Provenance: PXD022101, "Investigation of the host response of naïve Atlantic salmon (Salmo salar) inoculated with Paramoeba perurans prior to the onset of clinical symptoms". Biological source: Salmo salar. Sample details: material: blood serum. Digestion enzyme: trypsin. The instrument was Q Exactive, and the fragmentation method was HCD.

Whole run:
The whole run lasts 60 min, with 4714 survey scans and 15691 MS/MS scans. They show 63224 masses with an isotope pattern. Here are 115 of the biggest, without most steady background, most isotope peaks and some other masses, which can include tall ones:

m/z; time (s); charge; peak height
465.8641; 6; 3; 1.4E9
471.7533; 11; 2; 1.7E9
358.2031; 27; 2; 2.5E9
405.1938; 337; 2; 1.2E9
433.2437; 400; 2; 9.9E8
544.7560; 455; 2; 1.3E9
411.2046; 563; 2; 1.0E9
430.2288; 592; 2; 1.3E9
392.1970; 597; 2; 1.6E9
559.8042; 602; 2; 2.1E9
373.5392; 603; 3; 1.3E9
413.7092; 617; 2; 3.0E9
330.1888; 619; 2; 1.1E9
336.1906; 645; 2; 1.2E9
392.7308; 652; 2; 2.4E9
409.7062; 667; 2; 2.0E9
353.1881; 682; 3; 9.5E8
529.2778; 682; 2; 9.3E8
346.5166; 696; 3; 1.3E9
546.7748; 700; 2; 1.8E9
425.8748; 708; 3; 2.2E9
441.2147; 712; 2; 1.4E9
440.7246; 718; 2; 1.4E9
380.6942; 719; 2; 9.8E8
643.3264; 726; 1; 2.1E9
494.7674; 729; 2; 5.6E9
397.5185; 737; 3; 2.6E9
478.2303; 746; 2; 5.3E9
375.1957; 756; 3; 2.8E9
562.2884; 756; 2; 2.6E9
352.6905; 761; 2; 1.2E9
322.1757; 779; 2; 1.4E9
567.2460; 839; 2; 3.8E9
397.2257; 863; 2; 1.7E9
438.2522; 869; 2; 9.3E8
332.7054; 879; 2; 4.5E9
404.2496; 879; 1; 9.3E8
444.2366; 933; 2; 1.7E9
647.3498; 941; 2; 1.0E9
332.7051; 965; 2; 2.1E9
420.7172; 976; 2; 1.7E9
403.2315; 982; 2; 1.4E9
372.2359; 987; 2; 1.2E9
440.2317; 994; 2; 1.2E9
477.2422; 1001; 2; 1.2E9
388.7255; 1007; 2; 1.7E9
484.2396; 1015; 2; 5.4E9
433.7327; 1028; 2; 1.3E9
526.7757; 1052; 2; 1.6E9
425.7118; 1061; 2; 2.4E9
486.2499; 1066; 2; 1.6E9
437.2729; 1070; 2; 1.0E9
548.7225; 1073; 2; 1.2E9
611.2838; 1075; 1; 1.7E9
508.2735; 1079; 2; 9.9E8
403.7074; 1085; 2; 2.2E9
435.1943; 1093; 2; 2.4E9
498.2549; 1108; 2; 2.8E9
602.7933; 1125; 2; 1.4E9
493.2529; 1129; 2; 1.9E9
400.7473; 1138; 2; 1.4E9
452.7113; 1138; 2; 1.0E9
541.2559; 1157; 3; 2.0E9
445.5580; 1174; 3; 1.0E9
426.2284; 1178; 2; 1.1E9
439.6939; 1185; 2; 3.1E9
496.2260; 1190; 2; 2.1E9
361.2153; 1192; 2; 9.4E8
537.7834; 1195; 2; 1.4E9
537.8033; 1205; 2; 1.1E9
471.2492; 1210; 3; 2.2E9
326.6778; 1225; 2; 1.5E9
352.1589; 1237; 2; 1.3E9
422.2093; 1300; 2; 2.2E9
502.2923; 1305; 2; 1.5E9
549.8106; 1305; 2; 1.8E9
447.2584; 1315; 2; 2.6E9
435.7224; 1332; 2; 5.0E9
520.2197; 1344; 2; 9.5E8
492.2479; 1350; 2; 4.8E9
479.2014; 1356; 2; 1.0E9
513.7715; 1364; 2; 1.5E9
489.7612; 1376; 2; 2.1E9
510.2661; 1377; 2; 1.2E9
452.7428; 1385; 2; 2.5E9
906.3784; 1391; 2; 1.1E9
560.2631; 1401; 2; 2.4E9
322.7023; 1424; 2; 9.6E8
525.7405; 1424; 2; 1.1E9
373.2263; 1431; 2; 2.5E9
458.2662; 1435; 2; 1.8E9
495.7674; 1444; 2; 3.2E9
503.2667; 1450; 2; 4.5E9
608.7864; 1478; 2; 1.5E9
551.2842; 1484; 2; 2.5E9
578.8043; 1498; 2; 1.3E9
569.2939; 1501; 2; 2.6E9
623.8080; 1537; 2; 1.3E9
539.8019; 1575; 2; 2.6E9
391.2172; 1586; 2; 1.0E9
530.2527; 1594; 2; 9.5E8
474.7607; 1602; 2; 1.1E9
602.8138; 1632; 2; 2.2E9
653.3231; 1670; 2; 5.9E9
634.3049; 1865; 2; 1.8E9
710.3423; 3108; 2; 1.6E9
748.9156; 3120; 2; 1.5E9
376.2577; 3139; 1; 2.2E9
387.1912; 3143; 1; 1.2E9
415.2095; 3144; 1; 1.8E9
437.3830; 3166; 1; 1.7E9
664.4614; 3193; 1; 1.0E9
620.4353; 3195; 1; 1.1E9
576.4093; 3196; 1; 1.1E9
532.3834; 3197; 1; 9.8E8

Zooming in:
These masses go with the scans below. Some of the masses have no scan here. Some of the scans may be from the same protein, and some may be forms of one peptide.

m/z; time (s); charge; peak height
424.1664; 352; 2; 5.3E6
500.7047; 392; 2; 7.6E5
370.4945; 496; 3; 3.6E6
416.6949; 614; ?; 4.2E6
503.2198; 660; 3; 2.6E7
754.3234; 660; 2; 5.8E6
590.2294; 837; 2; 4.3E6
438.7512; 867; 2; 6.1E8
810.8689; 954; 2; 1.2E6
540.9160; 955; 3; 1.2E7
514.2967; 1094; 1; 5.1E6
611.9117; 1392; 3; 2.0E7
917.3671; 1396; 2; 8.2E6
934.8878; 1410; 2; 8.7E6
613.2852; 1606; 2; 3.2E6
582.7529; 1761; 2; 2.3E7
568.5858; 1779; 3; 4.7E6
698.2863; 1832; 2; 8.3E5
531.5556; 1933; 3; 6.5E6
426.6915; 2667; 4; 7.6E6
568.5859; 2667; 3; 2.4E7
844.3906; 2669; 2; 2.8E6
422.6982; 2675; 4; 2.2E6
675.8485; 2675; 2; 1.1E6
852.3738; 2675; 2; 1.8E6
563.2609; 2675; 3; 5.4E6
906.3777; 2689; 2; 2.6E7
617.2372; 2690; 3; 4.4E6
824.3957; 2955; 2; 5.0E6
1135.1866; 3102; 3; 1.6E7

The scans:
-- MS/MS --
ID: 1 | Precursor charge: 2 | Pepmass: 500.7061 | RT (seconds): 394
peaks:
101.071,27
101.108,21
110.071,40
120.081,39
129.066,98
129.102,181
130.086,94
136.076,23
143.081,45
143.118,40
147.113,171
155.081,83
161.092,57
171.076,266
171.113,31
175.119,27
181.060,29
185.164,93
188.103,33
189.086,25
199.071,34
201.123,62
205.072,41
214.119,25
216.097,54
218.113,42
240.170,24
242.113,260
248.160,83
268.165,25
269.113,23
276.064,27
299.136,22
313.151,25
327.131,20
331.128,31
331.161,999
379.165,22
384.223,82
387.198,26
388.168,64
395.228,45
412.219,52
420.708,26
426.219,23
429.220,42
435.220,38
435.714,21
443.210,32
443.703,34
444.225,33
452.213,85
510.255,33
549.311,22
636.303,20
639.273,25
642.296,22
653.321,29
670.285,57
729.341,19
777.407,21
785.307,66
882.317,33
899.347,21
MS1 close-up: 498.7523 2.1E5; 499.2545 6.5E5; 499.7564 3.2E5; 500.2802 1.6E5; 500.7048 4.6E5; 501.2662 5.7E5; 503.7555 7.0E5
Rank 1: TNDC[Carbamidomethyl]DFTK
Certainty: 0.99
Alternatives: -
Ion assignments:
m/z 147.113: y1
m/z 248.160: y2
m/z 395.228: y3
m/z 510.255: y4
m/z 670.285: y5
m/z 785.307: y6
m/z 899.347: y7
m/z 216.097: b2
m/z 331.128: b3
m/z 129.102: y1-H2O
m/z 130.086: y1-NH3
m/z 327.131: y5-NH3 2+
m/z 199.071: b2-NH3
m/z 188.103: a2
m/z 101.108: immonium K
m/z 120.081: immonium F

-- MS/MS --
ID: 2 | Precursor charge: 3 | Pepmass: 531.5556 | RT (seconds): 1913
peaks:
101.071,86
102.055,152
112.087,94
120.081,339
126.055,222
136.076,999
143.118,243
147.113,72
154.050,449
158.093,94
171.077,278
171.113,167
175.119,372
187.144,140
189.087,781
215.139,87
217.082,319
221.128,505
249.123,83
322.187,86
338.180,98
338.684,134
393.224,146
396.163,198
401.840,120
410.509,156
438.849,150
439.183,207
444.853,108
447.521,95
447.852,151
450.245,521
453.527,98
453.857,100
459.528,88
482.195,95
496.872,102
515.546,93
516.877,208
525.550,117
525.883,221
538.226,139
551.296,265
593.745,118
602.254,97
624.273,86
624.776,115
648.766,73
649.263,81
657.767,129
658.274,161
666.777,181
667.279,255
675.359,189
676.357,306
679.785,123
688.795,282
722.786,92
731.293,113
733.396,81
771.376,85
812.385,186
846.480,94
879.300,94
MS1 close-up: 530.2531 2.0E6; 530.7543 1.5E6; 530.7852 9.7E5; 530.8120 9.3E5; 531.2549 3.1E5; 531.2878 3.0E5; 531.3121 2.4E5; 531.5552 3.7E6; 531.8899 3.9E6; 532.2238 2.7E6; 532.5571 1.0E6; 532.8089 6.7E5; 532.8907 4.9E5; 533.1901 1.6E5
Rank 1: SEEQYYGYTGAFR with a sodium ion in place of a proton (+21.982 Da); the site is not settled
Certainty: 0.90
Alternatives: -
Ion assignments:
m/z 175.119: y1
m/z 322.187: y2
m/z 393.224: y3
m/z 450.245: y4
m/z 551.296: y5
m/z 771.376: y7
m/z 688.795: y11 2+
m/z 217.082: b2
m/z 879.300: b7
m/z 158.093: y1-NH3
m/z 679.785: y11-H2O 2+
m/z 189.087: a2
m/z 525.550: precursor-H2O 3+
m/z 525.883: precursor-NH3 3+
m/z 101.071: immonium Q
m/z 102.055: immonium E
m/z 112.087: immonium R-NH3
m/z 120.081: immonium F
m/z 136.076: immonium Y

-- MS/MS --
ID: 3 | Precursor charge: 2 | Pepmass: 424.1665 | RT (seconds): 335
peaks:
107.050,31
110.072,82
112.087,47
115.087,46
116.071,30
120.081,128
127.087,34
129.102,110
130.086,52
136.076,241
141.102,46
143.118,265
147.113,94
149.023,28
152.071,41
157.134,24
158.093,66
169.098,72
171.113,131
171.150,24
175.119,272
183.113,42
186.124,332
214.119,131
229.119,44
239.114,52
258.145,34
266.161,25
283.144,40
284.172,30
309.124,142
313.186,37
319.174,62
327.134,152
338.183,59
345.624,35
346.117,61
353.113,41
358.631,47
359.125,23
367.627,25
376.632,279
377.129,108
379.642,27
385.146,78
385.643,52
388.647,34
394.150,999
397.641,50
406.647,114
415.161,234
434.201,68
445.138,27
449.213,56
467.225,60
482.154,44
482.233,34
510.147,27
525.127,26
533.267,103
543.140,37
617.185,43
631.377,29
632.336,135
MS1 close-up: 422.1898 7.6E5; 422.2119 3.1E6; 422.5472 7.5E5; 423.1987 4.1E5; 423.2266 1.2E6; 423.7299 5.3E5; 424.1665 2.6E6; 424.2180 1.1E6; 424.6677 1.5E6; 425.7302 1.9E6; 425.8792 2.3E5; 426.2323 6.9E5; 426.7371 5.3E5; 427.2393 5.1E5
Rank 1: AVGDEYR plus a calcium ion in place of two protons (+37.947 Da), site not determined
Certainty: 0.90
Alternatives: -
Ion assignments:
m/z 175.119: y1
m/z 338.183: y2
m/z 467.225: y3
m/z 388.647: y6 2+
m/z 171.113: b2
m/z 510.147: b5
m/z 158.093: y1-NH3
m/z 449.213: y3-H2O
m/z 379.642: y6-H2O 2+
m/z 143.118: a2
m/z 482.154: a5
m/z 415.161: precursor-H2O 2+
m/z 112.087: immonium R-NH3
m/z 136.076: immonium Y

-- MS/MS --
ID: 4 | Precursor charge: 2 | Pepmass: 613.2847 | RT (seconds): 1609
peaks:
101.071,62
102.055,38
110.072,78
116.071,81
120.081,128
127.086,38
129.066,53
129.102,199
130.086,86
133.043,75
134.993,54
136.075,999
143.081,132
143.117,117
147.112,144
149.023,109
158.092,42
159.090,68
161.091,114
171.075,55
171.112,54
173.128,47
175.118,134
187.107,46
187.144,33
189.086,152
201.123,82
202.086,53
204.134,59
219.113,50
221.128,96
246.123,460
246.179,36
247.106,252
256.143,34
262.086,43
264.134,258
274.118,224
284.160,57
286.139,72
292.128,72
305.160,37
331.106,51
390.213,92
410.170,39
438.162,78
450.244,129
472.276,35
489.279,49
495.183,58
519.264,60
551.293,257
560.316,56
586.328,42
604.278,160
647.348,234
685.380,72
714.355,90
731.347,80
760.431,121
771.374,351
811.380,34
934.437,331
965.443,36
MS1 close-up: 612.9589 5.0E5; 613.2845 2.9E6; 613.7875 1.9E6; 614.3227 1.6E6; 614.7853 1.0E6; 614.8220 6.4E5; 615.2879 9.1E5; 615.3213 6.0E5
Compared with scan 2, the neutral mass is about 367.09 Da lighter. Shared peaks include scan 2's y1, y4, y5 and y7.
Rank 1: QYYGYTGAFR
Certainty: 0.99
Alternatives: -
Ion assignments:
m/z 175.118: y1
m/z 450.244: y4
m/z 551.293: y5
m/z 714.355: y6
m/z 771.374: y7
m/z 934.437: y8
m/z 292.128: b2
m/z 158.092: y1-NH3
m/z 305.160: y2-NH3
m/z 274.118: b2-H2O
m/z 438.162: b3-NH3
m/z 495.183: b4-NH3
m/z 101.071: a1
m/z 264.134: a2
m/z 604.278: precursor-H2O 2+
m/z 129.066: GA internal
m/z 219.113: AF internal
m/z 120.081: immonium F
m/z 136.075: immonium Y

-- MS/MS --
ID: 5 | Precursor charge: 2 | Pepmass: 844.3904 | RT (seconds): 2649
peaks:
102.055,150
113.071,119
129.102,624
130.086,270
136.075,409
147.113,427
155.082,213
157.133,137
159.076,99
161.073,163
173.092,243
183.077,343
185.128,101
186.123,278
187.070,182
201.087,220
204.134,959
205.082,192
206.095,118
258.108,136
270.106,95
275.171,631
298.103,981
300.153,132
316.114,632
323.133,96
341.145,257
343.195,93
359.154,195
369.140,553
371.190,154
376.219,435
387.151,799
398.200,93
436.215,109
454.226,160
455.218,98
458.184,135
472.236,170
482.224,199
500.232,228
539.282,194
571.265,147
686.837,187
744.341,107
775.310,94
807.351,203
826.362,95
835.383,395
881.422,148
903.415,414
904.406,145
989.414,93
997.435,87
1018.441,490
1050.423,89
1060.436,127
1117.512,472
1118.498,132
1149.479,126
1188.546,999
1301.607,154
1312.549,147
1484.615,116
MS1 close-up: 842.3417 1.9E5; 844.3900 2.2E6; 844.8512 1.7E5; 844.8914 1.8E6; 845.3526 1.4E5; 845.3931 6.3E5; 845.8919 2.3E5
Rank 1: EADAIAVDGGEVYTAGK, carrying a sodium ion in place of a proton (+21.982 Da) at an undetermined site
Certainty: 0.90
Alternatives: -
Ion assignments:
m/z 147.113: y1
m/z 204.134: y2
m/z 275.171: y3
m/z 376.219: y4
m/z 539.282: y5
m/z 881.422: y9
m/z 1018.441: y10
m/z 1117.512: y11
m/z 1188.546: y12
m/z 686.837: y14 2+
m/z 744.341: y15 2+
m/z 201.087: b2
m/z 316.114: b3
m/z 387.151: b4
m/z 500.232: b5
m/z 571.265: b6
m/z 807.351: b8
m/z 1050.423: b11
m/z 1312.549: b13
m/z 129.102: y1-H2O
m/z 130.086: y1-NH3
m/z 186.123: y2-H2O
m/z 183.077: b2-H2O
m/z 298.103: b3-H2O
m/z 369.140: b4-H2O
m/z 482.224: b5-H2O
m/z 102.055: a1
m/z 173.092: a2
m/z 359.154: a4
m/z 472.236: a5
m/z 835.383: precursor-H2O 2+
m/z 157.133: AI-CO internal
m/z 159.076: AD-CO internal
m/z 185.128: AI internal
m/z 187.070: AD internal
m/z 258.108: ADA internal
m/z 300.153: DAI internal
m/z 371.190: ADAI internal
m/z 136.075: immonium Y

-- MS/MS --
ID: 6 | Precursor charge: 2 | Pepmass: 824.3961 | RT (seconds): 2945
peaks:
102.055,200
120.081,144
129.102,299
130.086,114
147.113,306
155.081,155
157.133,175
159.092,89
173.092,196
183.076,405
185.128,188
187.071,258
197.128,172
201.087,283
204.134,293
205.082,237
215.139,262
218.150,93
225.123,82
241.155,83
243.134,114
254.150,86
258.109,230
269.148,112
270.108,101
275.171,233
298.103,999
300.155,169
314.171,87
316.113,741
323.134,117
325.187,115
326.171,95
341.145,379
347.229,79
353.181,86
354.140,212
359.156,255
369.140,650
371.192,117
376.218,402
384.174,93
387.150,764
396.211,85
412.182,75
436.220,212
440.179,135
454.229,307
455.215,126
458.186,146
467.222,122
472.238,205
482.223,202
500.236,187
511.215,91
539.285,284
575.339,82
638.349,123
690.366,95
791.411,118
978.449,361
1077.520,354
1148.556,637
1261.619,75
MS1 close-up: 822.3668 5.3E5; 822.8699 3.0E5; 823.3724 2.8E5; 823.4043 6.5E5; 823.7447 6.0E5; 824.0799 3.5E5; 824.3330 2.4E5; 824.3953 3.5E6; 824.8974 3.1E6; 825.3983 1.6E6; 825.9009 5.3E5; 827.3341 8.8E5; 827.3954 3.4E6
Compared with scan 5, the neutral mass is about 39.99 Da lighter. The peaks in common include scan 5's b3, b4, b5, y1, y2, y3, y4 and y5. Moved by the same mass: scan 5's y10 to 978.449, y11 to 1077.520, y12 to 1148.556.
Rank 1: EADAIAVD[Dehydrated]GGEVYTAGK
Certainty: 0.70
Alternatives: EADAIAVDGGE[Dehydrated]VYTAGK [0.15]
Ion assignments (first sequence):
m/z 147.113: y1
m/z 204.134: y2
m/z 275.171: y3
m/z 376.218: y4
m/z 539.285: y5
m/z 638.349: y6
m/z 978.449: y10
m/z 1077.520: y11
m/z 1148.556: y12
m/z 201.087: b2
m/z 316.113: b3
m/z 387.150: b4
m/z 500.236: b5
m/z 129.102: y1-H2O
m/z 130.086: y1-NH3
m/z 183.076: b2-H2O
m/z 298.103: b3-H2O
m/z 369.140: b4-H2O
m/z 482.223: b5-H2O
m/z 102.055: a1
m/z 173.092: a2
m/z 359.156: a4
m/z 472.238: a5
m/z 157.133: AI-CO internal
m/z 185.128: AI internal
m/z 187.071: AD internal
m/z 258.109: ADA internal
m/z 300.155: DAI internal
m/z 371.192: ADAI internal

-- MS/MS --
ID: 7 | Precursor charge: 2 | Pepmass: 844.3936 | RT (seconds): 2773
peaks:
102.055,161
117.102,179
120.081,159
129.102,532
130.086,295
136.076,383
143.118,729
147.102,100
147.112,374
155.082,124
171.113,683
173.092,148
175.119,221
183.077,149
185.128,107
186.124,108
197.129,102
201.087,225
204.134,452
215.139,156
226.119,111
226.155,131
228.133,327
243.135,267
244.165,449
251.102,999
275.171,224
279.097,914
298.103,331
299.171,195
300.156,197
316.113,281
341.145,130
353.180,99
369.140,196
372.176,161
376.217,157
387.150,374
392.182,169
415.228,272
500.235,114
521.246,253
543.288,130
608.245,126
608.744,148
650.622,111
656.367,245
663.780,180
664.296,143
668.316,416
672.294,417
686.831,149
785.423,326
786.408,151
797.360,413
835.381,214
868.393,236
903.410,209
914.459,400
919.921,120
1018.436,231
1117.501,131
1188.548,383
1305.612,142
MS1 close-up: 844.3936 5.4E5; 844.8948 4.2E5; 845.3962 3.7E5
Same precursor as scan 5, but 2 min later. A modification may sit on another residue here, which would move the fragments between the two sites. Shared peaks include scan 5's y1, y2, y3, y4, y10, y11, y12 and y14 2+.
Rank 1: EADAIAVDGGEVYTAGK and a sodium ion in place of a proton (+21.982 Da), position not fixed by the fragments
Certainty: 0.90
Alternatives: -
Ion assignments:
m/z 147.112: y1
m/z 204.134: y2
m/z 275.171: y3
m/z 376.217: y4
m/z 903.410: y9
m/z 1018.436: y10
m/z 1117.501: y11
m/z 1188.548: y12
m/z 686.831: y14 2+
m/z 201.087: b2
m/z 316.113: b3
m/z 387.150: b4
m/z 500.235: b5
m/z 129.102: y1-H2O
m/z 130.086: y1-NH3
m/z 186.124: y2-H2O
m/z 183.077: b2-H2O
m/z 298.103: b3-H2O
m/z 369.140: b4-H2O
m/z 102.055: a1
m/z 173.092: a2
m/z 835.381: precursor-H2O 2+
m/z 300.156: DAI internal
m/z 136.076: immonium Y

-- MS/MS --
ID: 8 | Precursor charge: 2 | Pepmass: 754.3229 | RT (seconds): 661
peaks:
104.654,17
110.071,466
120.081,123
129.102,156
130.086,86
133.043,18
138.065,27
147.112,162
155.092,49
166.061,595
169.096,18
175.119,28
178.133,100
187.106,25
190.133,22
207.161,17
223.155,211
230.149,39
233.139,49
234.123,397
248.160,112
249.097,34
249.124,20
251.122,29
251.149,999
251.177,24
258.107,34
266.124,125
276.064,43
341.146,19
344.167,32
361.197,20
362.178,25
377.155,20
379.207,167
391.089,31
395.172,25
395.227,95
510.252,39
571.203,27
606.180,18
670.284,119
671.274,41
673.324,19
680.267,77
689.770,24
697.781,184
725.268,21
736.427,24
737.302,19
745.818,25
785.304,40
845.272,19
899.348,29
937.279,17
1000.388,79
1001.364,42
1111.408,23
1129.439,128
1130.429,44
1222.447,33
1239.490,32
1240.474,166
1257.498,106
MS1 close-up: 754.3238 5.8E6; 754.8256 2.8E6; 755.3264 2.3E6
Against scan 1, this peptide measures about 507.23 Da heavier. Shared peaks include scan 1's y1, y2, y3, y4, y5, y6 and y7.
Rank 1: IHQETNDC[Carbamidomethyl]DFTK
Certainty: 0.90
Alternatives: -
Ion assignments:
m/z 147.112: y1
m/z 248.160: y2
m/z 395.227: y3
m/z 510.252: y4
m/z 670.284: y5
m/z 785.304: y6
m/z 899.348: y7
m/z 1000.388: y8
m/z 1129.439: y9
m/z 1257.498: y10
m/z 697.781: y11 2+
m/z 251.149: b2
m/z 379.207: b3
m/z 129.102: y1-H2O
m/z 130.086: y1-NH3
m/z 230.149: y2-H2O
m/z 1239.490: y10-H2O
m/z 1240.474: y10-NH3
m/z 233.139: b2-H2O
m/z 361.197: b3-H2O
m/z 223.155: a2
m/z 745.818: precursor-NH3 2+
m/z 249.124: FT internal
m/z 258.107: QE internal
m/z 266.124: HQ internal
m/z 276.064: DC[Carbamidomethyl] internal
m/z 391.089: DC[Carbamidomethyl]D internal
m/z 110.071: immonium H
m/z 120.081: immonium F
m/z 133.043: immonium C(cam)

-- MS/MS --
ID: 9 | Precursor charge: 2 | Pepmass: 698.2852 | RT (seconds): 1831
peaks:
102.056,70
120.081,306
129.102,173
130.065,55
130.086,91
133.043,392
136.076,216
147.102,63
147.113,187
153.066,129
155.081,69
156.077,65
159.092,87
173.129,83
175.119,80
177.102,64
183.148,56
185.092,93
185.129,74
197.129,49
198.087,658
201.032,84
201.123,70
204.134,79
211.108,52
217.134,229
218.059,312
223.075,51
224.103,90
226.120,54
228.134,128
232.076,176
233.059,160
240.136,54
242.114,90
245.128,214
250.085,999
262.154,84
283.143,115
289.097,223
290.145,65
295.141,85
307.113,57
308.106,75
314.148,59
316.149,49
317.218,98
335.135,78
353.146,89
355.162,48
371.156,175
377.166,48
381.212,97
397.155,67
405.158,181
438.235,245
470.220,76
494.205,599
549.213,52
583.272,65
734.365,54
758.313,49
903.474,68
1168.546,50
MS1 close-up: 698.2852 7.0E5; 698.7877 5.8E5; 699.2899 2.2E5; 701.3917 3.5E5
Rank 1: GC[Carbamidomethyl]APGSEVGSPFC[Carbamidomethyl]A
Certainty: 0.90
Alternatives: -
Ion assignments:
m/z 250.085: y2
m/z 397.155: y3
m/z 494.205: y4
m/z 218.059: b2
m/z 289.097: b3
m/z 758.313: b8
m/z 232.076: y2-H2O
m/z 224.103: PGS-H2O internal
m/z 226.120: APG internal
m/z 242.114: PGS internal
m/z 316.149: SEV internal
m/z 371.156: PGSE internal
m/z 405.158: PFC[Carbamidomethyl] internal
m/z 102.056: immonium E
m/z 120.081: immonium F
m/z 133.043: immonium C(cam)

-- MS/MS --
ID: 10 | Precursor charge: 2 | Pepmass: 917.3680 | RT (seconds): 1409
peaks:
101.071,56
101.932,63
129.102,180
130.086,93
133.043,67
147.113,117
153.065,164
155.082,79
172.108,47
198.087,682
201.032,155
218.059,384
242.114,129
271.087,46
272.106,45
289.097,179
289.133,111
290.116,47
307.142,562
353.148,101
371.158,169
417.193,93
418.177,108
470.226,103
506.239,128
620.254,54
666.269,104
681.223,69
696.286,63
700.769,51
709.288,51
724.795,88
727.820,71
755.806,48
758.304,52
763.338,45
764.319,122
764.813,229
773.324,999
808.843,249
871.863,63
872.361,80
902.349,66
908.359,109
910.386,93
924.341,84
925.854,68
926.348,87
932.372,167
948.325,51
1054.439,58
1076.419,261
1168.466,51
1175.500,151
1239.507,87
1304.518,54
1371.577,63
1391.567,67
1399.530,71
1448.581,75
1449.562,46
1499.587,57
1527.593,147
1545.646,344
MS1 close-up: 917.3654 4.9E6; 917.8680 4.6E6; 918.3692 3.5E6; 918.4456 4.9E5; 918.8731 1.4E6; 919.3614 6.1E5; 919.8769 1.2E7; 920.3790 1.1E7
Rank 1: GC[Carbamidomethyl]APGSEVGSPFC[Carbamidomethyl]AQC[Carbamidomethyl]K and a sodium ion in place of a proton (+21.982 Da), position not fixed by the fragments
Certainty: 0.90
Alternatives: -
Ion assignments:
m/z 147.113: y1
m/z 307.142: y2
m/z 506.239: y4
m/z 666.269: y5
m/z 910.386: y7
m/z 1054.439: y9
m/z 1304.518: y11
m/z 1391.567: y12
m/z 696.286: y12 2+
m/z 1448.581: y13
m/z 724.795: y13 2+
m/z 1545.646: y14
m/z 773.324: y14 2+
m/z 808.843: y15 2+
m/z 218.059: b2
m/z 289.097: b3
m/z 681.223: b7
m/z 924.341: b10
m/z 1168.466: b12
m/z 1399.530: b14
m/z 1527.593: b15
m/z 129.102: y1-H2O
m/z 130.086: y1-NH3
m/z 289.133: y2-H2O
m/z 290.116: y2-NH3
m/z 417.193: y3-H2O
m/z 418.177: y3-NH3
m/z 764.319: y14-H2O 2+
m/z 764.813: y14-NH3 2+
m/z 271.087: b3-H2O
m/z 908.359: precursor-H2O 2+
m/z 155.082: PG internal
m/z 242.114: PGS internal
m/z 101.071: immonium Q
m/z 133.043: immonium C(cam)

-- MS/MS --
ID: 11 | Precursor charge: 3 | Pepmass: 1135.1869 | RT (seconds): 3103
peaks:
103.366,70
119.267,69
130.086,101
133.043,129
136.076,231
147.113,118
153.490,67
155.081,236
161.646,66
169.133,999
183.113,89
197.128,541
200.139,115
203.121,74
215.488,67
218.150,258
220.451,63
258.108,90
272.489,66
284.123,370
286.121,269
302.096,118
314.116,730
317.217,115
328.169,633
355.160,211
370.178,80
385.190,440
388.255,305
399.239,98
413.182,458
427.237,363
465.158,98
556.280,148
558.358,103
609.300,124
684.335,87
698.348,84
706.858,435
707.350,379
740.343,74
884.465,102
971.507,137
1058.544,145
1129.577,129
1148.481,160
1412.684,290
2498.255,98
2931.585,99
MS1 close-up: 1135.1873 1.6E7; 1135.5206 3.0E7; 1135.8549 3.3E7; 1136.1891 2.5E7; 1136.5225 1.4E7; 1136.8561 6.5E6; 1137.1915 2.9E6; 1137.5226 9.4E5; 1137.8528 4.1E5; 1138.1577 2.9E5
Rank 1: C[Pyro-carbamidomethyl]GLVPVMVEQYDADLC[Carbamidomethyl]SAPGEASSYYAVAVAK
Certainty: 0.40
Alternatives: -
Ion assignments:
m/z 147.113: y1
m/z 218.150: y2
m/z 317.217: y3
m/z 388.255: y4
m/z 558.358: y6
m/z 971.507: y9
m/z 1058.544: y10
m/z 1129.577: y11
m/z 1412.684: y14
m/z 706.858: y14 2+
m/z 314.116: b3
m/z 413.182: b4
m/z 609.300: b6
m/z 740.343: b7
m/z 130.086: y1-NH3
m/z 200.139: y2-H2O
m/z 556.280: y11-H2O 2+
m/z 698.348: y14-NH3 2+
m/z 286.121: a3
m/z 385.190: a4
m/z 258.108: GEA internal
m/z 284.123: PGE internal
m/z 302.096: DAD internal
m/z 328.169: PVM internal
m/z 355.160: APGE internal
m/z 427.237: VPVM internal
m/z 465.158: YDAD internal
m/z 684.335: PVMVEQ internal
m/z 133.043: immonium C(cam)
m/z 136.076: immonium Y

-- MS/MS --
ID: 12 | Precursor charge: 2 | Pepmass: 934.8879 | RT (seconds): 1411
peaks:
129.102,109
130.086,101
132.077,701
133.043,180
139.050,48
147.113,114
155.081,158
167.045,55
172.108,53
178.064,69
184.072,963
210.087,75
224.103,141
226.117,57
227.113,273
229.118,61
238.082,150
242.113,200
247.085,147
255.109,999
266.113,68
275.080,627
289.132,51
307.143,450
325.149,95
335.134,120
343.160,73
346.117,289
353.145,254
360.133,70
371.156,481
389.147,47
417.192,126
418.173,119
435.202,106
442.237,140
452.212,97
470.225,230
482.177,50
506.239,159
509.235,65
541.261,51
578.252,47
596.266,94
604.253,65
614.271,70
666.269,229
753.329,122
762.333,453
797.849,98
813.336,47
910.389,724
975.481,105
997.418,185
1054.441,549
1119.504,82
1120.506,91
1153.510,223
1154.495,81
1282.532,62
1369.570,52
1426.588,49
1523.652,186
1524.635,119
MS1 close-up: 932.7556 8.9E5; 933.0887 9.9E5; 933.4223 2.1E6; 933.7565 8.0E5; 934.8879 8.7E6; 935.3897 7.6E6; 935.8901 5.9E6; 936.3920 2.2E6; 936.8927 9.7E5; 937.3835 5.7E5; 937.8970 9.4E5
Relative to scan 10, the neutral mass is about 35.04 Da heavier. Recurring here: that scan's y1, y2, y4, y5, y7 and y9.
Rank 1: [Carbamidomethyl]-GC[Carbamidomethyl]APGSEVGSPFC[Carbamidomethyl]AQC[Carbamidomethyl]K
Certainty: 0.85
Alternatives: -
Ion assignments:
m/z 147.113: y1
m/z 307.143: y2
m/z 435.202: y3
m/z 506.239: y4
m/z 666.269: y5
m/z 813.336: y6
m/z 910.389: y7
m/z 997.418: y8
m/z 1054.441: y9
m/z 1153.510: y10
m/z 1523.652: y14
m/z 762.333: y14 2+
m/z 797.849: y15 2+
m/z 275.080: b2
m/z 346.117: b3
m/z 129.102: y1-H2O
m/z 130.086: y1-NH3
m/z 289.132: y2-H2O
m/z 417.192: y3-H2O
m/z 418.173: y3-NH3
m/z 753.329: y14-H2O 2+
m/z 482.177: b5-H2O
m/z 247.085: a2
m/z 155.081: PG internal
m/z 224.103: PGS-H2O internal
m/z 226.117: APG internal
m/z 229.118: EV internal
m/z 242.113: PGS internal
m/z 360.133: C[Carbamidomethyl]AQ internal
m/z 371.156: PGSE internal
m/z 470.225: PGSEV internal
m/z 604.253: PFC[Carbamidomethyl]AQ internal
m/z 133.043: immonium C(cam)

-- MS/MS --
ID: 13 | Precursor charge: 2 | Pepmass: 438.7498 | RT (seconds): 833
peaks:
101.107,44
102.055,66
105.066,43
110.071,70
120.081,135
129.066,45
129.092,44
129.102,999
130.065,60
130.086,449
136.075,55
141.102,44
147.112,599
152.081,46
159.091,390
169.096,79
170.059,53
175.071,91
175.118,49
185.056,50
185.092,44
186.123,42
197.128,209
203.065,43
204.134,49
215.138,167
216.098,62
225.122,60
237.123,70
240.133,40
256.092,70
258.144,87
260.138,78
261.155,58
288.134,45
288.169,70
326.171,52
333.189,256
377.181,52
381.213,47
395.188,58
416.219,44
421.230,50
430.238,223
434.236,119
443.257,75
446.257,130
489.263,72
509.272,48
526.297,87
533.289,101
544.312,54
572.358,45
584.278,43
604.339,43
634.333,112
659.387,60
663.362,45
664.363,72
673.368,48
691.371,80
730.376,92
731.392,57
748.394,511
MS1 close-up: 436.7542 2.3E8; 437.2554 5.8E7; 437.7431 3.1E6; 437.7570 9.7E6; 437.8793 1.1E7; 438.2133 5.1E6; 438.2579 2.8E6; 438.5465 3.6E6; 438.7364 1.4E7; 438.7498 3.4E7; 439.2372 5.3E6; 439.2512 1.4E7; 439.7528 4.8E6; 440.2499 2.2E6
Rank 1: KGSGLTWK
Certainty: 0.99
Alternatives: -
Ion assignments:
m/z 147.112: y1
m/z 333.189: y2
m/z 434.236: y3
m/z 604.339: y5
m/z 691.371: y6
m/z 748.394: y7
m/z 186.123: b2
m/z 443.257: b5
m/z 544.312: b6
m/z 730.376: b7
m/z 129.102: y1-H2O
m/z 130.086: y1-NH3
m/z 416.219: y3-H2O
m/z 673.368: y6-H2O
m/z 169.096: b2-NH3
m/z 526.297: b6-H2O
m/z 101.107: a1
m/z 430.238: precursor-NH3 2+
m/z 197.128: LT-H2O internal
m/z 215.138: LT internal
m/z 240.133: SGL-H2O internal
m/z 258.144: SGL internal
m/z 260.138: TW-CO internal
m/z 288.134: TW internal
m/z 159.091: immonium W

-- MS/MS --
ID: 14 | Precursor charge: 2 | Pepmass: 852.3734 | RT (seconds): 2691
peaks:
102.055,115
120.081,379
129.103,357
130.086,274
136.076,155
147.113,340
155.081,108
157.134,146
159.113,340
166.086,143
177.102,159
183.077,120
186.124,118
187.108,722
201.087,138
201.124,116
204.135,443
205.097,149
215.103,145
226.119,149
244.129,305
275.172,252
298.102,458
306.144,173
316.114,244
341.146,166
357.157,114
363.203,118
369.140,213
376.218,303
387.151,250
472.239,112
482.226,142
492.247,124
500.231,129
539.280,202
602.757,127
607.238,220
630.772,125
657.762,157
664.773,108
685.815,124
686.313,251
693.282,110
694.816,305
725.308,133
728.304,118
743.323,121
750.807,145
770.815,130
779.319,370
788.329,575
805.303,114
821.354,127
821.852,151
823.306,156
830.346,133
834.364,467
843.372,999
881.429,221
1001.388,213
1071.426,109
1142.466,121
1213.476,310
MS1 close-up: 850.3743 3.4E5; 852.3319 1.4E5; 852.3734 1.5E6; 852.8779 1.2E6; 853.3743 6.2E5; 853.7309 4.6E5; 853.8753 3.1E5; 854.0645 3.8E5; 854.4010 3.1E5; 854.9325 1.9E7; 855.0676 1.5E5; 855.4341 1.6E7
Relative to scan 7, the neutral mass is about 15.96 Da heavier. Shared peaks include scan 7's b2, b3, b4, b5, y1, y2, y3 and y4. Shifted by that mass, divided by the ion's charge: scan 7's y14 2+ to 694.816.
Rank 1: EADAIAVDGGEVYTAGK + a calcium ion in place of two protons (+37.947 Da) (site open)
Certainty: 0.90
Alternatives: -
Ion assignments:
m/z 147.113: y1
m/z 204.135: y2
m/z 275.172: y3
m/z 376.218: y4
m/z 539.280: y5
m/z 881.429: y9
m/z 602.757: y12 2+
m/z 694.816: y14 2+
m/z 201.087: b2
m/z 316.114: b3
m/z 387.151: b4
m/z 500.231: b5
m/z 823.306: b8
m/z 129.103: y1-H2O
m/z 130.086: y1-NH3
m/z 186.124: y2-H2O
m/z 187.108: y2-NH3
m/z 685.815: y14-H2O 2+
m/z 686.313: y14-NH3 2+
m/z 743.323: y15-H2O 2+
m/z 183.077: b2-H2O
m/z 298.102: b3-H2O
m/z 369.140: b4-H2O
m/z 482.226: b5-H2O
m/z 805.303: b8-H2O
m/z 102.055: a1
m/z 472.239: a5
m/z 843.372: precursor-H2O 2+
m/z 136.076: immonium Y

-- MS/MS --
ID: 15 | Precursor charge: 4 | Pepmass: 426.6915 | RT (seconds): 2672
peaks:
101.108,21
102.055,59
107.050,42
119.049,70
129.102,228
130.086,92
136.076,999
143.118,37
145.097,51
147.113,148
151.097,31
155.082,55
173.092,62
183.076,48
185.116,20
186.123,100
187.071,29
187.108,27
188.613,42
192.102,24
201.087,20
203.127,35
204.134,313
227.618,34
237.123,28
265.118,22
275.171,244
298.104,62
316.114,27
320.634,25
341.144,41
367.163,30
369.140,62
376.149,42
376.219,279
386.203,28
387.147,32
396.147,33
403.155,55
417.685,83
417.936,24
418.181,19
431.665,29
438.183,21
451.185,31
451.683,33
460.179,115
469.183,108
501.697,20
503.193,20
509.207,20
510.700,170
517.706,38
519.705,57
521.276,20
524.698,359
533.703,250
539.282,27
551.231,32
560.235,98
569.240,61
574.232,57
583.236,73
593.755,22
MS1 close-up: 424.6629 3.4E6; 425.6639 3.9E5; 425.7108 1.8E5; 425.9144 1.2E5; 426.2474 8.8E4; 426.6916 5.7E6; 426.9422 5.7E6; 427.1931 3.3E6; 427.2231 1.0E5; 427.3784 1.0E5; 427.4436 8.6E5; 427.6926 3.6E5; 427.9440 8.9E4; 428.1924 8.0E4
Same neutral mass as scan 14, in a different charge state and at about the same time. Recurring here: scan 14's b2, b3, b4, y1, y2, y3, y4 and y5.
Rank 1: EADAIAVDGGEVYTAGK with a calcium ion in place of two protons (+37.947 Da) (unlocalised)
Certainty: 0.90
Alternatives: -
Ion assignments:
m/z 147.113: y1
m/z 204.134: y2
m/z 275.171: y3
m/z 376.219: y4
m/z 188.613: y4 2+
m/z 539.282: y5
m/z 517.706: y10 2+
m/z 201.087: b2
m/z 316.114: b3
m/z 387.147: b4
m/z 129.102: y1-H2O
m/z 130.086: y1-NH3
m/z 186.123: y2-H2O
m/z 187.108: y2-NH3
m/z 521.276: y5-H2O
m/z 593.755: y12-H2O 2+
m/z 183.076: b2-H2O
m/z 298.104: b3-H2O
m/z 369.140: b4-H2O
m/z 102.055: a1
m/z 173.092: a2
m/z 187.071: AD internal
m/z 237.123: YT-CO internal
m/z 265.118: YT internal
m/z 101.108: immonium K
m/z 136.076: immonium Y

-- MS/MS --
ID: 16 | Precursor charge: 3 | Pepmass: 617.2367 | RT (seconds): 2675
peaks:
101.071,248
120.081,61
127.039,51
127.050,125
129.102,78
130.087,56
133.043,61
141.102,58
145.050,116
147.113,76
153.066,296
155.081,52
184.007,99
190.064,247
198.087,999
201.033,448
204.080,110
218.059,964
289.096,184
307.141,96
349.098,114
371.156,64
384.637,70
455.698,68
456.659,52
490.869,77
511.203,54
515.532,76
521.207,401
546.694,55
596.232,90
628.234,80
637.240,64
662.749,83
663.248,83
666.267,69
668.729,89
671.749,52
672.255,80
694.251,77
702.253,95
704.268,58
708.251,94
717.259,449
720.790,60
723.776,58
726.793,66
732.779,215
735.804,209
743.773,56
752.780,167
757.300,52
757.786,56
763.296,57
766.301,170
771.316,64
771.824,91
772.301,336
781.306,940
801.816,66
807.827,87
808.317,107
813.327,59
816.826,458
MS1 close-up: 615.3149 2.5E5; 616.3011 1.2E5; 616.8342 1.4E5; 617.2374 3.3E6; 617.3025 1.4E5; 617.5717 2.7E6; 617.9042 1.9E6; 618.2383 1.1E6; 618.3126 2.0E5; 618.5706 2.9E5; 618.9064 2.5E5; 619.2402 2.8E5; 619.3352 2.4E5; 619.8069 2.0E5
Rank 1: not identified

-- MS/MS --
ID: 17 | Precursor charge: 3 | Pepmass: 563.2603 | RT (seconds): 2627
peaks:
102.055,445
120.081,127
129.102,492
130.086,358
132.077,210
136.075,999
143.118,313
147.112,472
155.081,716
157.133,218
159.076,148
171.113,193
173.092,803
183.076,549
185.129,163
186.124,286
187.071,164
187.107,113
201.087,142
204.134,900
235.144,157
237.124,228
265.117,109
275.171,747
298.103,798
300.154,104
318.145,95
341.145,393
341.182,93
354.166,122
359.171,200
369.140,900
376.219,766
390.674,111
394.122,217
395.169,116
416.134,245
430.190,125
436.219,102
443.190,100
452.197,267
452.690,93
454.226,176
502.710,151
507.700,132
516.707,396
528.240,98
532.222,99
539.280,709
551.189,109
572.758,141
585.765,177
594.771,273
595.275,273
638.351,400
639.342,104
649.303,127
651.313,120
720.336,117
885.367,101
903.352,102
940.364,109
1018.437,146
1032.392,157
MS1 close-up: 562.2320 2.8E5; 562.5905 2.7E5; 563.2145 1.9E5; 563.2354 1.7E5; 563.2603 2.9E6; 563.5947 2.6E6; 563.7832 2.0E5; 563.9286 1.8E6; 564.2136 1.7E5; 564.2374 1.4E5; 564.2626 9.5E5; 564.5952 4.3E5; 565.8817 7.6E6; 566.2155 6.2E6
Same neutral mass as scan 5, in a different charge state and at about the same time. Shared peaks include scan 5's b2, y1, y2, y3, y4, y5 and y10.
Rank 1: EADAIAVDGGEVYTAGK, carrying a sodium ion in place of a proton (+21.982 Da) at an undetermined site
Certainty: 0.90
Alternatives: -
Ion assignments:
m/z 147.112: y1
m/z 204.134: y2
m/z 275.171: y3
m/z 376.219: y4
m/z 539.280: y5
m/z 638.351: y6
m/z 1018.437: y10
m/z 594.771: y12 2+
m/z 651.313: y13 2+
m/z 201.087: b2
m/z 129.102: y1-H2O
m/z 130.086: y1-NH3
m/z 186.124: y2-H2O
m/z 187.107: y2-NH3
m/z 585.765: y12-H2O 2+
m/z 183.076: b2-H2O
m/z 298.103: b3-H2O
m/z 369.140: b4-H2O
m/z 102.055: a1
m/z 173.092: a2
m/z 143.118: AV-CO internal
m/z 157.133: AI-CO internal
m/z 159.076: AD-CO internal
m/z 171.113: AV internal
m/z 185.129: AI internal
m/z 187.071: AD internal
m/z 237.124: YT-CO internal
m/z 265.117: YT internal
m/z 300.154: DAI internal
m/z 136.075: immonium Y
m/z 595.275: y12 2+ iso1

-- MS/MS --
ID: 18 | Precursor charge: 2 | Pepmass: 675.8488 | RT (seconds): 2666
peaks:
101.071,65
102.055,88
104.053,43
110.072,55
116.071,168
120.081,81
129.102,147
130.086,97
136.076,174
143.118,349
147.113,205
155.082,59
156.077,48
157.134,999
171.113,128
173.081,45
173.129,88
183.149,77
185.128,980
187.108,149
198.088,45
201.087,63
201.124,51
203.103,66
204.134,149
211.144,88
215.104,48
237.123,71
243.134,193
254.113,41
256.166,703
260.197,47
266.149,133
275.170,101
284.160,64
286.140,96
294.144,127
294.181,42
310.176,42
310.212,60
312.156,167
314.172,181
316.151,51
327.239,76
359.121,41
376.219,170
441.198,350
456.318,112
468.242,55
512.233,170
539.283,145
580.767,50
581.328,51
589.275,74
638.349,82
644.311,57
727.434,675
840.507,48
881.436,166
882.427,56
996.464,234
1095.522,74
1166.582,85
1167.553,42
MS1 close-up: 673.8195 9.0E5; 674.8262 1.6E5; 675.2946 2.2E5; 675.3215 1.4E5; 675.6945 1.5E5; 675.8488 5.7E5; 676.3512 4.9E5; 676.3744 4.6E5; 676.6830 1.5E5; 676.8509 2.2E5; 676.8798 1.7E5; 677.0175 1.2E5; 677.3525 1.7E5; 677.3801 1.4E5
Compared with scan 17, the neutral mass is about 337.08 Da lighter. The two peak together, so the shorter may have broken off the longer in the ion source. Shared peaks include scan 17's y1, y2, y3, y4, y5 and y6.
Rank 1: AIAVDGGEVYTAGK
Certainty: 0.99
Alternatives: -
Ion assignments:
m/z 147.113: y1
m/z 204.134: y2
m/z 275.170: y3
m/z 376.219: y4
m/z 539.283: y5
m/z 638.349: y6
m/z 881.436: y9
m/z 996.464: y10
m/z 1095.522: y11
m/z 185.128: b2
m/z 256.166: b3
m/z 129.102: y1-H2O
m/z 130.086: y1-NH3
m/z 187.108: y2-NH3
m/z 157.134: a2
m/z 143.118: AV-CO internal
m/z 171.113: AV internal
m/z 215.104: VD internal
m/z 286.140: AVD internal
m/z 359.121: DGGE internal
m/z 102.055: immonium E
m/z 136.076: immonium Y

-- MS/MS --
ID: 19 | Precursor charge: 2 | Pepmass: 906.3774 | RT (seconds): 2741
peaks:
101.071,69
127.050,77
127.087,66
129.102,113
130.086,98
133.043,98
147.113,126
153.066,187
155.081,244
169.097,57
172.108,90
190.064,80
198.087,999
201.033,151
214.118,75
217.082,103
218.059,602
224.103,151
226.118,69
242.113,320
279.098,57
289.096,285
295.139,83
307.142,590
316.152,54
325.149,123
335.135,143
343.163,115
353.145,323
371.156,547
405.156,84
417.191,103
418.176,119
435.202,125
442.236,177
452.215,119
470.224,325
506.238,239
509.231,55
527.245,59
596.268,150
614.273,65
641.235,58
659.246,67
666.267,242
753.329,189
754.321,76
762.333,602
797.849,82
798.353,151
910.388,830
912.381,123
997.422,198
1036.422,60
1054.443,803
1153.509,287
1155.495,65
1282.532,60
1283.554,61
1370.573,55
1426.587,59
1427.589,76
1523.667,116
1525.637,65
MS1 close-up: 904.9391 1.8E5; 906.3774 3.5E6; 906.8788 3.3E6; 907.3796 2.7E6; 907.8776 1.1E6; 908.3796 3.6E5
Against scan 12, the neutral mass is about 57.02 Da lighter. The peaks in common include scan 12's y5, y7, y8, y9, y10, y14, y14 2+ and y15 2+. Shifted by that mass: that scan's b2 to 218.059, b3 to 289.096.
Rank 1: GC[Carbamidomethyl]APGSEVGSPFC[Carbamidomethyl]AQC[Carbamidomethyl]K
Certainty: 0.99
Alternatives: -
Ion assignments:
m/z 147.113: y1
m/z 307.142: y2
m/z 435.202: y3
m/z 506.238: y4
m/z 666.267: y5
m/z 910.388: y7
m/z 997.422: y8
m/z 1054.443: y9
m/z 1153.509: y10
m/z 1523.667: y14
m/z 762.333: y14 2+
m/z 797.849: y15 2+
m/z 218.059: b2
m/z 289.096: b3
m/z 659.246: b7
m/z 129.102: y1-H2O
m/z 130.086: y1-NH3
m/z 417.191: y3-H2O
m/z 418.176: y3-NH3
m/z 1036.422: y9-H2O
m/z 753.329: y14-H2O 2+
m/z 641.235: b7-H2O
m/z 190.064: a2
m/z 127.087: PG-CO internal
m/z 155.081: PG internal
m/z 169.097: AP internal
m/z 217.082: SE internal
m/z 224.103: PGS-H2O internal
m/z 226.118: APG internal
m/z 242.113: PGS internal
m/z 316.152: SEV internal
m/z 371.156: PGSE internal
m/z 405.156: PFC[Carbamidomethyl] internal
m/z 470.224: PGSEV internal
m/z 527.245: PGSEVG internal
m/z 101.071: immonium Q
m/z 133.043: immonium C(cam)
m/z 798.353: y15 2+ iso1

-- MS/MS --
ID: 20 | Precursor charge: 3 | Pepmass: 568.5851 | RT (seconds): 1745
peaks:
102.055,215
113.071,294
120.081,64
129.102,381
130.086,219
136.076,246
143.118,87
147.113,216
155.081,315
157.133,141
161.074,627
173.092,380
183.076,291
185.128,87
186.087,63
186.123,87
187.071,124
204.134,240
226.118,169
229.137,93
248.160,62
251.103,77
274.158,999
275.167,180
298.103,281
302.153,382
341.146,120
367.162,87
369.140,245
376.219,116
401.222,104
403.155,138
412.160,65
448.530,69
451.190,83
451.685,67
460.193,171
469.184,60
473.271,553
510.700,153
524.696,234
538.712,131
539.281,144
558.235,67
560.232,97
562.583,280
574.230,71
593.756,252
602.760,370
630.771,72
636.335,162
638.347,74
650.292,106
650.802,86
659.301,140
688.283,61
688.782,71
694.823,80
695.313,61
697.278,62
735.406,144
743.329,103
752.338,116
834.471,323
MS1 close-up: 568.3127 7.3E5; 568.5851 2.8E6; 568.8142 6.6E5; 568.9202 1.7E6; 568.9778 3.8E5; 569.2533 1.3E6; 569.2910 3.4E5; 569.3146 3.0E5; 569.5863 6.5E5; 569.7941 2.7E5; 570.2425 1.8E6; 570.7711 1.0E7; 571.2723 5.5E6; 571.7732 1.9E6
Same neutral mass as scan 14, in a different charge state, but 16 min earlier. Shared peaks include scan 14's y1, y2, y3, y4, y5, y12 2+ and y14 2+.
Rank 1: EADAIAVDGGEVYTAGK with a calcium ion in place of two protons (+37.947 Da) (unlocalised)
Certainty: 0.90
Alternatives: -
Ion assignments:
m/z 147.113: y1
m/z 204.134: y2
m/z 275.167: y3
m/z 376.219: y4
m/z 539.281: y5
m/z 638.347: y6
m/z 602.760: y12 2+
m/z 659.301: y13 2+
m/z 694.823: y14 2+
m/z 752.338: y15 2+
m/z 129.102: y1-H2O
m/z 130.086: y1-NH3
m/z 186.123: y2-H2O
m/z 558.235: y11-H2O 2+
m/z 593.756: y12-H2O 2+
m/z 650.292: y13-H2O 2+
m/z 743.329: y15-H2O 2+
m/z 183.076: b2-H2O
m/z 298.103: b3-H2O
m/z 369.140: b4-H2O
m/z 102.055: a1
m/z 173.092: a2
m/z 562.583: precursor-H2O 3+
m/z 136.076: immonium Y

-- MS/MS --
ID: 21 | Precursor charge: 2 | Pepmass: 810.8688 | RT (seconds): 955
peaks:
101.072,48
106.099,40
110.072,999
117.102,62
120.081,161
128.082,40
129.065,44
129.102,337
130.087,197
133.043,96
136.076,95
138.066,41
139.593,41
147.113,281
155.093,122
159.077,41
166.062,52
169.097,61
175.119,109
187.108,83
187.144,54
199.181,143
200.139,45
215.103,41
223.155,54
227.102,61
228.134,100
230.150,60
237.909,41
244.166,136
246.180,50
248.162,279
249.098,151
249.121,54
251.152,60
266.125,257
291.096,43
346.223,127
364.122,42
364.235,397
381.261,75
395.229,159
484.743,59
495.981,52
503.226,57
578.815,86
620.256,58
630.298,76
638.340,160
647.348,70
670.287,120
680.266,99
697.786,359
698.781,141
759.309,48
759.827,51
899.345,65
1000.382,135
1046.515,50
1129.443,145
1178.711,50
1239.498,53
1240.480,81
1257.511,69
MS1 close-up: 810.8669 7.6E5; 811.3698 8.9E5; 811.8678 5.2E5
Relative to scan 8, the neutral mass is about 113.09 Da heavier. Recurring here: that scan's y1, y2, y3, y5, y7, y9, y10 and y11 2+. Shifted by that mass: that scan's b2 to 364.235 (b3 here).
Rank 1: LIHQETNDC[Carbamidomethyl]DFTK
Certainty: 0.99
Alternatives: -
Ion assignments:
m/z 147.113: y1
m/z 248.162: y2
m/z 395.229: y3
m/z 670.287: y5
m/z 899.345: y7
m/z 1129.443: y9
m/z 1257.511: y10
m/z 697.786: y11 2+
m/z 364.235: b3
m/z 129.102: y1-H2O
m/z 130.087: y1-NH3
m/z 230.150: y2-H2O
m/z 1239.498: y10-H2O
m/z 1240.480: y10-NH3
m/z 620.256: y10-H2O 2+
m/z 346.223: b3-H2O
m/z 199.181: a2
m/z 223.155: IH-CO internal
m/z 249.121: FT internal
m/z 251.152: IH internal
m/z 266.125: HQ internal
m/z 101.072: immonium Q
m/z 110.072: immonium H
m/z 120.081: immonium F
m/z 133.043: immonium C(cam)

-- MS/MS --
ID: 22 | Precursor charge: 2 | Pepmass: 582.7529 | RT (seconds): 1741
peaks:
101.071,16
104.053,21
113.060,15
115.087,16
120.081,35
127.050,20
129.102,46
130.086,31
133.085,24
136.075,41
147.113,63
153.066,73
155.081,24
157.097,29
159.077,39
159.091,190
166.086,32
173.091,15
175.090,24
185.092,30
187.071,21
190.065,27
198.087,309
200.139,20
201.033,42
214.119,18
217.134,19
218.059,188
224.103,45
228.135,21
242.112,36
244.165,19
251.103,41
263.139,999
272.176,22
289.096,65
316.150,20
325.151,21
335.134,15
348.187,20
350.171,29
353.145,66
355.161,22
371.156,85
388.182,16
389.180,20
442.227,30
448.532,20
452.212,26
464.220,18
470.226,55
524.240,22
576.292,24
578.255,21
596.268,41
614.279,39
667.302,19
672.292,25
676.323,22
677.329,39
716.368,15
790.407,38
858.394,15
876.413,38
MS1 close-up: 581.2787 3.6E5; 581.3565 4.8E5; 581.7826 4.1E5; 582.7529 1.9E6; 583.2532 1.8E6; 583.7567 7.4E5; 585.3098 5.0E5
Against scan 9, this peptide measures about 231.06 Da lighter. Recurring here: scan 9's b2 and b3. Shifted by that mass: that scan's y3 to 166.086 (y1 here), y4 to 263.139 (y2 here).
Rank 1: GC[Carbamidomethyl]APGSEVGSPF
Certainty: 0.60
Alternatives: -
Ion assignments:
m/z 166.086: y1
m/z 263.139: y2
m/z 350.171: y3
m/z 876.413: y9
m/z 218.059: b2
m/z 289.096: b3
m/z 389.180: y4-H2O
m/z 858.394: y9-H2O
m/z 190.065: a2
m/z 129.102: VG-CO internal
m/z 155.081: PG internal
m/z 157.097: VG internal
m/z 185.092: SP internal
m/z 224.103: PGS-H2O internal
m/z 242.112: PGS internal
m/z 316.150: SEV internal
m/z 371.156: PGSE internal
m/z 470.226: PGSEV internal
m/z 120.081: immonium F

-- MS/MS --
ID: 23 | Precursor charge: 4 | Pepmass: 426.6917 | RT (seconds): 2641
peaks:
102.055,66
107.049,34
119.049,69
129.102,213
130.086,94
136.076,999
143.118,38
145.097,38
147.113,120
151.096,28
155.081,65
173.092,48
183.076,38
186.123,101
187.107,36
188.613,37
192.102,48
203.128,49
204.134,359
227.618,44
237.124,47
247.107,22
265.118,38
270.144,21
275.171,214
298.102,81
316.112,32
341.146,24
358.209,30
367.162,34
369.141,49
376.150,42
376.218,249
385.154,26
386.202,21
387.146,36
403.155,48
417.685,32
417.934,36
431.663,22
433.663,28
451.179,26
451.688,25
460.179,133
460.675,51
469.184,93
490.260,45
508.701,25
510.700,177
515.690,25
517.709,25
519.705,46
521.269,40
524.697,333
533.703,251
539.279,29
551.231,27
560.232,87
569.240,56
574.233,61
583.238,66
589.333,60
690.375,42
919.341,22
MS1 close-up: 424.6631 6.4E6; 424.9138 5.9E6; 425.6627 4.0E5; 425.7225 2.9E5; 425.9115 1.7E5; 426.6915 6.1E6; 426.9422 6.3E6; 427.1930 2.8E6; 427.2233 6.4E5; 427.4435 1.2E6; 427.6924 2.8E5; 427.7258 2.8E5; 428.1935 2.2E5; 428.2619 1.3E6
The same precursor as scan 15. Recurring here: that scan's b4, y1, y2, y3, y4, y4 2+, y5 and y10 2+.
Rank 1: EADAIAVDGGEVYTAGK, carrying a calcium ion in place of two protons (+37.947 Da) at an undetermined site
Certainty: 0.90
Alternatives: -
Ion assignments:
m/z 147.113: y1
m/z 204.134: y2
m/z 275.171: y3
m/z 376.218: y4
m/z 188.613: y4 2+
m/z 539.279: y5
m/z 270.144: y5 2+
m/z 517.709: y10 2+
m/z 316.112: b3
m/z 387.146: b4
m/z 129.102: y1-H2O
m/z 130.086: y1-NH3
m/z 186.123: y2-H2O
m/z 187.107: y2-NH3
m/z 358.209: y4-H2O
m/z 521.269: y5-H2O
m/z 508.701: y10-H2O 2+
m/z 183.076: b2-H2O
m/z 298.102: b3-H2O
m/z 369.141: b4-H2O
m/z 919.341: b10-H2O
m/z 102.055: a1
m/z 173.092: a2
m/z 237.124: YT-CO internal
m/z 247.107: YT-H2O internal
m/z 265.118: YT internal
m/z 136.076: immonium Y

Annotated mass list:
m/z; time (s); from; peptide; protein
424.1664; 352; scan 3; AVGDEYR with a calcium ion in place of two protons (+37.947 Da); the site is not settled; tf1
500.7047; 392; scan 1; TNDC[Carbamidomethyl]DFTK; tf1 (or a close relative)
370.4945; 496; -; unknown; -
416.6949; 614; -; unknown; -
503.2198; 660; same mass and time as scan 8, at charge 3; IHQETNDC[Carbamidomethyl]DFTK; tf1 (or a close relative)
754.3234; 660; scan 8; IHQETNDC[Carbamidomethyl]DFTK; tf1 (or a close relative)
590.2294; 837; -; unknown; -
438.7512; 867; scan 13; KGSGLTWK; tf1 (or a close relative)
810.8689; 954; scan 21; LIHQETNDC[Carbamidomethyl]DFTK; tf1 (or a close relative)
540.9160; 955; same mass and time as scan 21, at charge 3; LIHQETNDC[Carbamidomethyl]DFTK; tf1 (or a close relative)
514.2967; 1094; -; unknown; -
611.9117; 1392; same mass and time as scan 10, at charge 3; GC[Carbamidomethyl]APGSEVGSPFC[Carbamidomethyl]AQC[Carbamidomethyl]K with a sodium ion in place of a proton (+21.982 Da) (unlocalised); tf1 (or a close relative)
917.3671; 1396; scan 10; GC[Carbamidomethyl]APGSEVGSPFC[Carbamidomethyl]AQC[Carbamidomethyl]K + a sodium ion in place of a proton (+21.982 Da) (site open); tf1 (or a close relative)
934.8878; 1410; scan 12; [Carbamidomethyl]-GC[Carbamidomethyl]APGSEVGSPFC[Carbamidomethyl]AQC[Carbamidomethyl]K; tf1 (or a close relative)
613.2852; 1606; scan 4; QYYGYTGAFR; tf1 (or a close relative)
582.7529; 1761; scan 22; GC[Carbamidomethyl]APGSEVGSPF (uncertain); tf1 (or a close relative), if the peptide is right
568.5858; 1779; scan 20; EADAIAVDGGEVYTAGK plus a calcium ion in place of two protons (+37.947 Da), site not determined; tf1 (or a close relative)
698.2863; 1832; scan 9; GC[Carbamidomethyl]APGSEVGSPFC[Carbamidomethyl]A; tf1 (or a close relative)
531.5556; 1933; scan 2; SEEQYYGYTGAFR with a sodium ion in place of a proton (+21.982 Da); the site is not settled; tf1 (or a close relative)
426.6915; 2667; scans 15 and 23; EADAIAVDGGEVYTAGK and a calcium ion in place of two protons (+37.947 Da), position not fixed by the fragments; tf1 (or a close relative)
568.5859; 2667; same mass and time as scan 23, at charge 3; EADAIAVDGGEVYTAGK plus a calcium ion in place of two protons (+37.947 Da), site not determined; tf1 (or a close relative)
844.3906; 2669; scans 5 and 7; EADAIAVDGGEVYTAGK and a sodium ion in place of a proton (+21.982 Da), position not fixed by the fragments; tf1 (or a close relative)
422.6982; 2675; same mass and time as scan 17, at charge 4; EADAIAVDGGEVYTAGK with a sodium ion in place of a proton (+21.982 Da); the site is not settled; tf1 (or a close relative)
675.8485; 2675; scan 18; AIAVDGGEVYTAGK; tf1 (or a close relative)
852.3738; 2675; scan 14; EADAIAVDGGEVYTAGK and a calcium ion in place of two protons (+37.947 Da), position not fixed by the fragments; tf1 (or a close relative)
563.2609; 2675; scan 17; EADAIAVDGGEVYTAGK with a sodium ion in place of a proton (+21.982 Da) (unlocalised); tf1 (or a close relative)
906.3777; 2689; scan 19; GC[Carbamidomethyl]APGSEVGSPFC[Carbamidomethyl]AQC[Carbamidomethyl]K; tf1 (or a close relative)
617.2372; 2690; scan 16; unknown; -
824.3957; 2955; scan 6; EADAIAVD[Dehydrated]GGEVYTAGK (site uncertain); tf1 (or a close relative)
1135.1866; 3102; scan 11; C[Pyro-carbamidomethyl]GLVPVMVEQYDADLC[Carbamidomethyl]SAPGEASSYYAVAVAK (only a guess); tf1 (or a close relative), if the peptide is right

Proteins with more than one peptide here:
- Scans 1, 2, 3, 4, 5, 6, 7, 8, 9, 10, 12, 13, 14, 15, 17, 18, 19, 20, 21 and 23: 11 peptides of Serotransferrin-1 (tf1, P80426). These scans cover residues 387-403, 436-443, 467-479, 484-500, 505-511 and 516-528 of its 690 residues. 10 of the peptides could also come from a close relative. Scans 11 and 22 may belong here too.